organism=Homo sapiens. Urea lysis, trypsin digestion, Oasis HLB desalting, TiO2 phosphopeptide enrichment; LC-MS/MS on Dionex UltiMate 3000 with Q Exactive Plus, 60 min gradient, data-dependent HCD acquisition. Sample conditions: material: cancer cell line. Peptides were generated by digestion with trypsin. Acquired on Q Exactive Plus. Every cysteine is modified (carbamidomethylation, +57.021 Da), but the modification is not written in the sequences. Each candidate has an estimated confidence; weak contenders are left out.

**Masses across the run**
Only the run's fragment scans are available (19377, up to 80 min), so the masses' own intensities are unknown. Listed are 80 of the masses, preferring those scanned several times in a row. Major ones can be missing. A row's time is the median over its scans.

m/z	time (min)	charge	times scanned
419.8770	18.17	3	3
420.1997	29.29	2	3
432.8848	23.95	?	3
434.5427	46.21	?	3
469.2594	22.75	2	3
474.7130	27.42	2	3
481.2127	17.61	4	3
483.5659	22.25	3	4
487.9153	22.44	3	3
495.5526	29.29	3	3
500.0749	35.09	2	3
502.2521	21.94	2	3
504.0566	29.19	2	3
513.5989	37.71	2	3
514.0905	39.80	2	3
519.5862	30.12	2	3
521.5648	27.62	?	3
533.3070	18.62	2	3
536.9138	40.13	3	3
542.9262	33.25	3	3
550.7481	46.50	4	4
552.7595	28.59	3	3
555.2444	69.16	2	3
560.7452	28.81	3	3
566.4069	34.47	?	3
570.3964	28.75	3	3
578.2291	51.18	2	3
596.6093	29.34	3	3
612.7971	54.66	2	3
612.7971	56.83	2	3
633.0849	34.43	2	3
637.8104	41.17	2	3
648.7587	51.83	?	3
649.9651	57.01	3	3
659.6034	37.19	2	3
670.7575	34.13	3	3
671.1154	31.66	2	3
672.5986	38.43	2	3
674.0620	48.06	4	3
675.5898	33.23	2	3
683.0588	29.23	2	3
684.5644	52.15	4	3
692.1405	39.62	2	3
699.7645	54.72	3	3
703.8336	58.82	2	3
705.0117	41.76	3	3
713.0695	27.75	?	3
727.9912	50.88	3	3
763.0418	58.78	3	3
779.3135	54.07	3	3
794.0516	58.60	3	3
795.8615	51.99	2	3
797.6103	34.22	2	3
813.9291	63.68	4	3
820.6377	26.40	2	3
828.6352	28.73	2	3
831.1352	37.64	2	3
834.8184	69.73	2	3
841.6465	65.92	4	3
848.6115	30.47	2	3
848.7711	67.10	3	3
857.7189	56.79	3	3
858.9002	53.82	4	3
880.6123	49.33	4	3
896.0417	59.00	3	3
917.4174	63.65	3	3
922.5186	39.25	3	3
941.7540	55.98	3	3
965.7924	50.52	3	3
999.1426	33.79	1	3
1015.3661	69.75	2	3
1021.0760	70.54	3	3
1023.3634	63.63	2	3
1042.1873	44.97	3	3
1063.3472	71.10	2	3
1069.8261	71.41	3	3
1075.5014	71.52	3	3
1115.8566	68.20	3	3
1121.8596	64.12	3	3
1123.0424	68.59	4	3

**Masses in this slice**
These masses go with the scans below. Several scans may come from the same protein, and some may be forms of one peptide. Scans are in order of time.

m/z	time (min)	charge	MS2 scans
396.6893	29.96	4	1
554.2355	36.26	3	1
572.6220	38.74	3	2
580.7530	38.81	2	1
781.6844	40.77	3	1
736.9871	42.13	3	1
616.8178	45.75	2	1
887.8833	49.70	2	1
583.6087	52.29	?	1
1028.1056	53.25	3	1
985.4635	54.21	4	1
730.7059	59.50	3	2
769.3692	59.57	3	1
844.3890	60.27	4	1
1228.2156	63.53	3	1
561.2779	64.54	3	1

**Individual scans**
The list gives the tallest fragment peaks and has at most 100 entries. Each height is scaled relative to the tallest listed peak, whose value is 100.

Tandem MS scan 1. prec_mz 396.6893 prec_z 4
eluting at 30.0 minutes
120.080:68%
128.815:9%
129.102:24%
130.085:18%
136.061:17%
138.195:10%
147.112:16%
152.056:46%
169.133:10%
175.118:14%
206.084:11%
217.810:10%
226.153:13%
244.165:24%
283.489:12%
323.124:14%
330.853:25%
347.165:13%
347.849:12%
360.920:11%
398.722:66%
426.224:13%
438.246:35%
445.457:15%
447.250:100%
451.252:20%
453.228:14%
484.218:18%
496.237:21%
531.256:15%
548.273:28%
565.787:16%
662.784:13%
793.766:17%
Peptide call: KGS(ph)TFRPHDSFPK (0.35) or KGST(ph)FRPHDSFPK (0.25) or KGSTFRPHDS(ph)FPK (0.20)
The doubt is over which residue is modified.
Identified fragments, taking the likeliest candidate:
120.08 → imm F
129.10 → y1-18
130.09 → y1-17
147.11 → y1
226.15 → y2-18
244.17 → y2
496.24 → b8^2+
548.27 → b10-98^2+
565.79 → y9^2+

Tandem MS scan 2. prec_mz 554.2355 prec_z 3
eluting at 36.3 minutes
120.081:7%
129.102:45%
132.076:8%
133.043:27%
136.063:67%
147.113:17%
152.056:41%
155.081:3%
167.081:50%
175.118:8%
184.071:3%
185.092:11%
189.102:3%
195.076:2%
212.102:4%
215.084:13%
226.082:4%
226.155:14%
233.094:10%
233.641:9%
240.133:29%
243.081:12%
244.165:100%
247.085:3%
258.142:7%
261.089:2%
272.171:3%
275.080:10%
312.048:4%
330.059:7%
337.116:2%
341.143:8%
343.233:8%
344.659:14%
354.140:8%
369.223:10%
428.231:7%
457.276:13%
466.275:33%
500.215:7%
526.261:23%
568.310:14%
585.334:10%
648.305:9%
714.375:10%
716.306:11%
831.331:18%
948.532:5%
Peptide call: EMEKS(ph)FDEQNVPK (0.99)
Identified fragments:
120.08 → imm F
129.10 → y1-18
147.11 → y1
226.16 → y2-18
233.09 → a2
243.08 → b2-18
244.17 → y2
261.09 → b2
343.23 → y3
457.28 → y4
500.22 → b4-18
568.31 → y5-17
585.33 → y5
714.38 → y6

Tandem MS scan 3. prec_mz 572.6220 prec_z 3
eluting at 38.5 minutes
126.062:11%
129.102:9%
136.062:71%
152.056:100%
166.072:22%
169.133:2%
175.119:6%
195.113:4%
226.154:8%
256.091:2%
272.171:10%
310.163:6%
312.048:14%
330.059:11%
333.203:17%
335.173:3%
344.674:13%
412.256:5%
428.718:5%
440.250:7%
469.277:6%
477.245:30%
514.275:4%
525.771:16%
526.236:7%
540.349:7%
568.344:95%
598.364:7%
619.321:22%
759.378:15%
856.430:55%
Peptide call: KPSVGVPPPAS(ph)PSYPR (0.99)
Identified fragments:
175.12 → y1
195.11 → internal PP
226.15 → b2
272.17 → y2
310.16 → y5^2+
333.20 → b7^2+
344.67 → y6-98^2+
412.26 → b4
428.72 → y8-98^2+
440.25 → internal PSVGV
469.28 → b5
477.25 → y9-98^2+
525.77 → y10-98^2+
526.24 → y9^2+
540.35 → a6
568.34 → b6
619.32 → y5
759.38 → y7-98
856.43 → y8-98

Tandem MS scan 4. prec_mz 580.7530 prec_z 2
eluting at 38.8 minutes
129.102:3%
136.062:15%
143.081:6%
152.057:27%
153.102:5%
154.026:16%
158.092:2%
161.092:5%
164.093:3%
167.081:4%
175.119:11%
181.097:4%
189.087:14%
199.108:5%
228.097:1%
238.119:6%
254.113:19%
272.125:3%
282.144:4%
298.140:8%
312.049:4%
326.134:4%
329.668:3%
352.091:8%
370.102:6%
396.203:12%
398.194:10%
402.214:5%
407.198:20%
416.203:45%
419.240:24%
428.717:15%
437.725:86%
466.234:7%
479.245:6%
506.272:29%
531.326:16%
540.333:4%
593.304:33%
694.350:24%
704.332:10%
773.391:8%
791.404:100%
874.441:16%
Peptide call: STT(ph)PTSSPFR (0.99)
Identified fragments:
158.09 → y1-17
161.09 → a2
175.12 → y1
181.10 → internal PT-18
189.09 → b2
199.11 → internal PT
272.13 → b3-98
352.09 → b3-18
370.10 → b3
396.20 → y7^2+
402.21 → y3-17
419.24 → y3
437.73 → y8-98^2+
506.27 → y4
593.30 → y5
694.35 → y6
773.39 → y7-18
791.40 → y7
874.44 → y8-98

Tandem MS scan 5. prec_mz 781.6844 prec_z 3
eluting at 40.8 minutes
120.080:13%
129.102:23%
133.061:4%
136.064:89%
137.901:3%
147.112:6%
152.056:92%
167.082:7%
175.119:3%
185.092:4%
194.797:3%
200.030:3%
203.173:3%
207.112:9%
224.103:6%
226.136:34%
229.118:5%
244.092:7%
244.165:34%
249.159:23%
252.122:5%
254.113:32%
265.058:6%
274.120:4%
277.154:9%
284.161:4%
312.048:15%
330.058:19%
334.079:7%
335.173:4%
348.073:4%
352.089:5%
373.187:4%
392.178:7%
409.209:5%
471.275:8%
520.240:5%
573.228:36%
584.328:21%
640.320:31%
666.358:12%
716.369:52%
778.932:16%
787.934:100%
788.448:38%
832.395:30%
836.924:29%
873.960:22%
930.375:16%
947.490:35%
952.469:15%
Peptide call: S(ph)PSFGDPQLS(ph)PEARPSTGKPK (0.80) or SPS(ph)FGDPQLS(ph)PEARPSTGKPK (0.05)
The doubt is over which residue is modified.
Identified fragments, taking the likeliest candidate:
120.08 → imm F
129.10 → y1-18
147.11 → y1
167.08 → b2-98
244.17 → y2
254.11 → b3-98
265.06 → b2
334.08 → b3-18
352.09 → b3
471.28 → y9^2+
573.23 → b6-98
584.33 → y11^2+
787.93 → y15-98^2+
836.92 → y15^2+
873.96 → y17-98^2+
947.49 → y18-98^2+

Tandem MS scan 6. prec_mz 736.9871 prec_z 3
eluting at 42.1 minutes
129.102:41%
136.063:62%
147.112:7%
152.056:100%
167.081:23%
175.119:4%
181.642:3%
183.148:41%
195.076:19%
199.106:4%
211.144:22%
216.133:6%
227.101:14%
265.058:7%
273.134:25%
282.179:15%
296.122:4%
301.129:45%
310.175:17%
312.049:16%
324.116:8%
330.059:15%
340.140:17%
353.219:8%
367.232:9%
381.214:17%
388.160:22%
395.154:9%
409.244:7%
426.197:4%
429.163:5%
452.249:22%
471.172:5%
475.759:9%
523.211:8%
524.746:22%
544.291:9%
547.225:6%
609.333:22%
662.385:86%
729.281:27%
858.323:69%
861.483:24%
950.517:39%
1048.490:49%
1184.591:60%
Peptide call: HYSPEDEPS(ph)PEAQPIAAYK (0.99)
Identified fragments:
129.10 → y1-18
147.11 → y1
273.13 → a2
282.18 → internal PIA
301.13 → b2
310.18 → y2
353.22 → internal PIAA
381.21 → y3
388.16 → b3
426.20 → internal PEAQ
429.16 → internal SPED
452.25 → y4
471.17 → internal PEDE
544.29 → y10^2+
662.39 → y6
729.28 → b6
858.32 → b7
861.48 → y8

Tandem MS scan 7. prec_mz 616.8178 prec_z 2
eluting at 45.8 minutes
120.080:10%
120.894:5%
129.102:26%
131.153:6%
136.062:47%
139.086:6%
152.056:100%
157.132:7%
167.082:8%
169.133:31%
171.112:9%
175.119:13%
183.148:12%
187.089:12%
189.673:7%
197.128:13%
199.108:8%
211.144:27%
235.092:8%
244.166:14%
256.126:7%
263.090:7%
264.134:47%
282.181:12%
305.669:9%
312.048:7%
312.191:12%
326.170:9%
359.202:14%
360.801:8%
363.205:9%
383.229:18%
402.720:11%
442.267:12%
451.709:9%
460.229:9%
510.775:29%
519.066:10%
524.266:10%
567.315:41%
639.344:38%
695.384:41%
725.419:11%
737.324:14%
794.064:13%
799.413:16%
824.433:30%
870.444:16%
Peptide call: TPLALAGS(ph)PTPK (0.90)
Identified fragments:
129.10 → y1-18
171.11 → a2
199.11 → b2
244.17 → y2
312.19 → b3
383.23 → b4
442.27 → y4
639.34 → y7-98
737.32 → y7

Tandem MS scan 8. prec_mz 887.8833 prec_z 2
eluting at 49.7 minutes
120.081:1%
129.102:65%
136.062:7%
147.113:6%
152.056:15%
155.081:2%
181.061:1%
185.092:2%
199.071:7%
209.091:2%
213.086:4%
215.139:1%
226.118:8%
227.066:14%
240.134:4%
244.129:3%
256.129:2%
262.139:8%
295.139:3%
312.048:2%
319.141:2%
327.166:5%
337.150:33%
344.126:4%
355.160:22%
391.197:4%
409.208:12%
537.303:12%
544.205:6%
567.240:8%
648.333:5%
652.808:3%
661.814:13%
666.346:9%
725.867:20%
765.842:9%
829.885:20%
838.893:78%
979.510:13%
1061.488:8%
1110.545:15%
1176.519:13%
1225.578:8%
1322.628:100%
Peptide call: (ac)-S(ph)DKPDMAEIEKFDK (0.99)
Identified fragments:
120.08 → imm F
129.10 → y1-18
147.11 → y1
185.09 → internal PD-28
213.09 → internal PD
227.07 → b2-98
244.13 → y2-18
262.14 → y2
344.13 → internal PDM
355.16 → b3-98
391.20 → y3-18
409.21 → y3
537.30 → y4
544.21 → internal PDMAE
567.24 → b5-98
648.33 → y5-18
652.81 → y11-18^2+
661.81 → y11^2+
666.35 → y5
725.87 → y12^2+
765.84 → b13-98^2+
838.89 → precursor-98^2+
979.51 → y8
1110.55 → y9
1225.58 → y10
1322.63 → y11

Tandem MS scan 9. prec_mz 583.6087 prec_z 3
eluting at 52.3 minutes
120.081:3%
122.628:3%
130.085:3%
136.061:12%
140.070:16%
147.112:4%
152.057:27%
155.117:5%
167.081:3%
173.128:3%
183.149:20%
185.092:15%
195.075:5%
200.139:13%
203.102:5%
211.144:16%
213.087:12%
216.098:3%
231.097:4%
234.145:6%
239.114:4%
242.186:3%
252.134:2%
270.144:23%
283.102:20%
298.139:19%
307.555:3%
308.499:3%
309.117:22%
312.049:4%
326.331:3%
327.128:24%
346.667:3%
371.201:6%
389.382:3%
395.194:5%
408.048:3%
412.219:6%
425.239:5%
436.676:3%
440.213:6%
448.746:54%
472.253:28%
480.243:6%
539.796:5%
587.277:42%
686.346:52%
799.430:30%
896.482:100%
Peptide call: ETNLDS(ph)LPLVDTHSK (0.99)
Identified fragments:
130.09 → y1-17
147.11 → y1
183.15 → internal LP-28
203.10 → a2
211.14 → internal LP
213.09 → b2-18
216.10 → internal TN
231.10 → b2
234.15 → y2
239.11 → internal TH
327.13 → b3-18
371.20 → y3
425.24 → internal PLVD
440.21 → b4-18
448.75 → y8^2+
472.25 → y4
539.80 → y10-98^2+
587.28 → y5
686.35 → y6
799.43 → y7
896.48 → y8

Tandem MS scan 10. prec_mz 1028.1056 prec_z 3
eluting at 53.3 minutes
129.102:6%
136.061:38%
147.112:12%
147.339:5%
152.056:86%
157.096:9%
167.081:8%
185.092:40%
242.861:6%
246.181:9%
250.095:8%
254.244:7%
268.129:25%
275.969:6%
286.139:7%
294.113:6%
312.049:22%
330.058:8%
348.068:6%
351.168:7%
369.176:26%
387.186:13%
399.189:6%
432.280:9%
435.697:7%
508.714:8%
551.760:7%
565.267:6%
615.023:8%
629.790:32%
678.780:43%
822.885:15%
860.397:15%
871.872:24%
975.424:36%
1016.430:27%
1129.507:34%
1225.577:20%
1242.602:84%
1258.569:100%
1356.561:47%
Peptide call: NKDSGS(ph)DTASAIIPSTTPSVDS(ph)DDESVVK (0.20) or NKDS(ph)GSDTASAIIPSTTPSVDS(ph)DDESVVK (0.20) or NKDSGSDTAS(ph)AIIPSTTPSVDS(ph)DDESVVK (0.20) or NKDSGSDT(ph)ASAIIPSTTPSVDS(ph)DDESVVK (0.15)
The doubt is over which residue is modified.
Identified fragments, taking the likeliest candidate:
129.10 → y1-18
147.11 → y1
157.10 → internal PS-28
167.08 → internal PS-18
185.09 → internal PS
246.18 → y2
268.13 → internal PST-18
286.14 → internal PST
387.19 → y7-18^2+
399.19 → internal PSVD
432.28 → y4
508.71 → b11-98^2+
629.79 → y12-98^2+
678.78 → y12^2+
822.89 → y16-98^2+
860.40 → y8-98
871.87 → y16^2+
975.42 → y9-98
1016.43 → b11-98
1129.51 → b12-98
1242.60 → b13-98
1258.57 → y12-98
1356.56 → y12

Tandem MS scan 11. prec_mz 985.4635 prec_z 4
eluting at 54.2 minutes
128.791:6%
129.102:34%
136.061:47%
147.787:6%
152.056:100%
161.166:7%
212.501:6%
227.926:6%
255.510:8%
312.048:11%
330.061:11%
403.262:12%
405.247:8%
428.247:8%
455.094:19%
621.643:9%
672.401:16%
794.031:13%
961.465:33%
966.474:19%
Peptide call: KEGITGPPADSSKPIGPDDAIDALSSDFTCGS(ph)PTAAGKK (0.30) or KEGITGPPADSSKPIGPDDAIDALSS(ph)DFTCGSPTAAGKK (0.05) or KEGITGPPADSSKPIGPDDAIDALS(ph)SDFTCGSPTAAGKK (0.05) or KEGITGPPADSS(ph)KPIGPDDAIDALSSDFTCGSPTAAGKK (0.05)
The doubt is over which residue is modified.
Identified fragments, taking the likeliest candidate:
129.10 → y1-18
403.26 → y4
428.25 → b4
621.64 → b19^3+
672.40 → y7
966.47 → b10

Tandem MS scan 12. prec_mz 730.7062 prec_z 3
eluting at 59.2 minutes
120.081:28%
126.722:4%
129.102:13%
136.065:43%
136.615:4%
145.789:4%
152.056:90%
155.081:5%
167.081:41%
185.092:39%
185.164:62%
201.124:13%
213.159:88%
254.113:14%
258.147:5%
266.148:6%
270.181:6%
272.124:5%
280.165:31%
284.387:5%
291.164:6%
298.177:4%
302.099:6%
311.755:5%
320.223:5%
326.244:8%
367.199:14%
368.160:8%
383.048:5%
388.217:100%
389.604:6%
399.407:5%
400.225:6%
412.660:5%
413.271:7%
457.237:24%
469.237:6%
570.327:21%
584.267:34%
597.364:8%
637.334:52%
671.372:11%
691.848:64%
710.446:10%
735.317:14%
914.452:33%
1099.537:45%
Peptide call: VLLSPSIPSVGQDQTLS(ph)PGSK (0.98)
Identified fragments:
129.10 → y1-18
155.08 → internal PG
167.08 → internal SP-18
185.09 → internal SP
185.16 → a2
201.12 → internal LS
213.16 → b2
254.11 → internal SPS-18
272.12 → internal SPS
280.17 → internal LSP-18
291.16 → y3
298.18 → internal LSP
326.24 → b3
388.22 → y4
400.23 → y8-98^2+
413.27 → b4
457.24 → y5-98
469.24 → internal PSVGQ
570.33 → y6-98
584.27 → internal PSVGQD
597.36 → b6
671.37 → y7-98
691.85 → y14-98^2+
710.45 → b7
914.45 → y9-98
1099.54 → y11-98

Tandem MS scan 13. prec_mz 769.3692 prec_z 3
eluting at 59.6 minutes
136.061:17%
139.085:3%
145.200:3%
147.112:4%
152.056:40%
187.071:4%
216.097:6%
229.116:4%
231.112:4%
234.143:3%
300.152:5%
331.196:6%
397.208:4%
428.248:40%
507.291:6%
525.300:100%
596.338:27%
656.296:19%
Peptide call: AAS(ph)PPSYTLDLGESQLAPPPSK (0.45) or AASPPSYTLDLGES(ph)QLAPPPSK (0.25) or AASPPS(ph)YTLDLGESQLAPPPSK (0.15)
The doubt is over which residue is modified.
Identified fragments, taking the likeliest candidate:
147.11 → y1
187.07 → internal GE
216.10 → internal SQ
229.12 → internal LD
234.14 → y2
300.15 → internal LGE
331.20 → y3
428.25 → y4
507.29 → y5-18
525.30 → y5
596.34 → y6
656.30 → b7-98

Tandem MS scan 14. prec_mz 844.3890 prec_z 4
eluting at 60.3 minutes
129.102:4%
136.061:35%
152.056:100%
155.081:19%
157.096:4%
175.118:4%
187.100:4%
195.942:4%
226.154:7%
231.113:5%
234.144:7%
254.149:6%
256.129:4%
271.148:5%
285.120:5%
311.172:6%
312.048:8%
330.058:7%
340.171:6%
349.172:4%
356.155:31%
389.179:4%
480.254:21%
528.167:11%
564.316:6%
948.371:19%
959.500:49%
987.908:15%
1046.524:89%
Peptide call: RNS(ph)PMAQT(ph)PPCHLPNIPGVTSPGTLIEDSK (0.90)
Identified fragments:
129.10 → y1-18
155.08 → internal PG
157.10 → internal GV
234.14 → y2
254.15 → internal PGV
256.13 → internal PGT
271.15 → b2
340.17 → b3-98
349.17 → y3
480.25 → y9^2+
948.37 → b8-98
959.50 → y9
987.91 → b16^2+
1046.52 → y10

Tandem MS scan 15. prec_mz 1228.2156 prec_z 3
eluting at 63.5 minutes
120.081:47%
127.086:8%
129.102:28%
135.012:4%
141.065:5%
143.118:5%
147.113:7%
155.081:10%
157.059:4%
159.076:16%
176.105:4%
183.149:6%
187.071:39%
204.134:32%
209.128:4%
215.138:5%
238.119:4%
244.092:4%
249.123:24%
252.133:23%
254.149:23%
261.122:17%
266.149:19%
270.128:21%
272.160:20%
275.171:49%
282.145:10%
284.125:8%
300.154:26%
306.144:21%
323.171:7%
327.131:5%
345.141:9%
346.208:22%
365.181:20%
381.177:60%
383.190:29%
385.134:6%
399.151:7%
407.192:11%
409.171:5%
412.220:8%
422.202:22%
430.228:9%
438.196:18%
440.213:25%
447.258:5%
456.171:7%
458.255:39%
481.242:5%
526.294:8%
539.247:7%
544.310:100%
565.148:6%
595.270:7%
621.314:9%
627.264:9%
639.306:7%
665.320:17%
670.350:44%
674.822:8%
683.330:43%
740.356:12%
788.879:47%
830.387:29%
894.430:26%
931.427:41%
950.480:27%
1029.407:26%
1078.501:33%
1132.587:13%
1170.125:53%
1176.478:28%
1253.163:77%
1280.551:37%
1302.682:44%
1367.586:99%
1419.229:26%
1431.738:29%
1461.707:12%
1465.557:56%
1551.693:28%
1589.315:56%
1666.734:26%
Peptide call: EGITGPPADSSKPIGPDDAIDALSSDFTCGS(ph)PTAAGK (0.90)
Identified fragments:
120.08 → imm F
127.09 → internal GP-28
129.10 → y1-18
147.11 → y1
155.08 → internal GP
159.08 → a2
187.07 → b2
204.13 → y2
215.14 → internal IT
249.12 → internal FT
252.13 → internal GPP
266.15 → internal PPA
272.16 → a3
275.17 → y3
282.15 → b3-18
284.13 → internal PAD
300.15 → b3
323.17 → internal GPPA
346.21 → y4
381.18 → internal PPAD
383.19 → b4-18
385.13 → internal GPDD
399.15 → internal PDDA
430.23 → y5-17
440.21 → b5-18
447.26 → y5
456.17 → y9-17^2+
526.29 → y6-18
544.31 → y6
595.27 → internal PIGPDD
627.26 → internal PDDAID
670.35 → y8-98
830.39 → y9-98
894.43 → b19-18^2+
931.43 → y10-98
1029.41 → y10
1078.50 → y11-98
1176.48 → y11
1280.55 → y13-98
1367.59 → y14-98
1465.56 → y14
1551.69 → y16-98
1666.73 → y17-98

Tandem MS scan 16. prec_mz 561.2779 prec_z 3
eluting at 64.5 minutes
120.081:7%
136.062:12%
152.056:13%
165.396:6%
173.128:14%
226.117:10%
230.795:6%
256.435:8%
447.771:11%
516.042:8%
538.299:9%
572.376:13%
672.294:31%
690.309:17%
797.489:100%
Peptide call: S(ph)LSDFTGPPQLQALK (0.30) or SLS(ph)DFTGPPQLQALK (0.20) or SLSDFT(ph)GPPQLQALK (0.10)
The doubt is over which residue is modified.
Identified fragments, taking the likeliest candidate:
120.08 → imm F
226.12 → internal PQ
447.77 → y8^2+
538.30 → internal PQLQA
572.38 → y5
690.31 → b7-98
797.49 → y7

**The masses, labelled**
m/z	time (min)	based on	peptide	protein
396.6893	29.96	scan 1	KGS(ph)TFRPHDSFPK (only a guess)	NHSL3, if the peptide is right
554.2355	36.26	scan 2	EMEKS(ph)FDEQNVPK	SVIL
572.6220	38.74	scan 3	KPSVGVPPPAS(ph)PSYPR	NHSL3
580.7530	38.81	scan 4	STT(ph)PTSSPFR	PRRC2C
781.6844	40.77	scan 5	S(ph)PSFGDPQLS(ph)PEARPSTGKPK (site uncertain)	SVIL
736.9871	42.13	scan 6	HYSPEDEPS(ph)PEAQPIAAYK	Uncharacterized protein FLJ45252 (Q6ZSR9)
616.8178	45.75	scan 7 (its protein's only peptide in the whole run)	TPLALAGS(ph)PTPK	WIZ (rests on one peptide)
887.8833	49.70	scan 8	(ac)-S(ph)DKPDMAEIEKFDK	TMSB4X
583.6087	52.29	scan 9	ETNLDS(ph)LPLVDTHSK	VIM
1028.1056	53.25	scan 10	NKDSGS(ph)DTASAIIPSTTPSVDS(ph)DDESVVK (only a guess)	RAB11FIP1, if the peptide is right
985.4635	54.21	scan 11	KEGITGPPADSSKPIGPDDAIDALSSDFTCGS(ph)PTAAGKK (only a guess)	CAST, if the peptide is right
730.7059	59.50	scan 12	VLLSPSIPSVGQDQTLS(ph)PGSK	TP53BP2
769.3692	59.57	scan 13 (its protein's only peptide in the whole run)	AAS(ph)PPSYTLDLGESQLAPPPSK (site uncertain)	STRIP2 (rests on one peptide)
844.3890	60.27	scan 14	RNS(ph)PMAQT(ph)PPCHLPNIPGVTSPGTLIEDSK	EIF4EBP2
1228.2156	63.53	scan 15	EGITGPPADSSKPIGPDDAIDALSSDFTCGS(ph)PTAAGK	CAST
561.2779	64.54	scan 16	S(ph)LSDFTGPPQLQALK (only a guess)	SVIL, if the peptide is right

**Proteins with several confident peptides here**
- Scans 2 and 5: 2 peptides of Supervillin (SVIL, O95425). These scans cover residues 261-281 and 703-715 of its 2214 residues. Scan 16 may belong here too.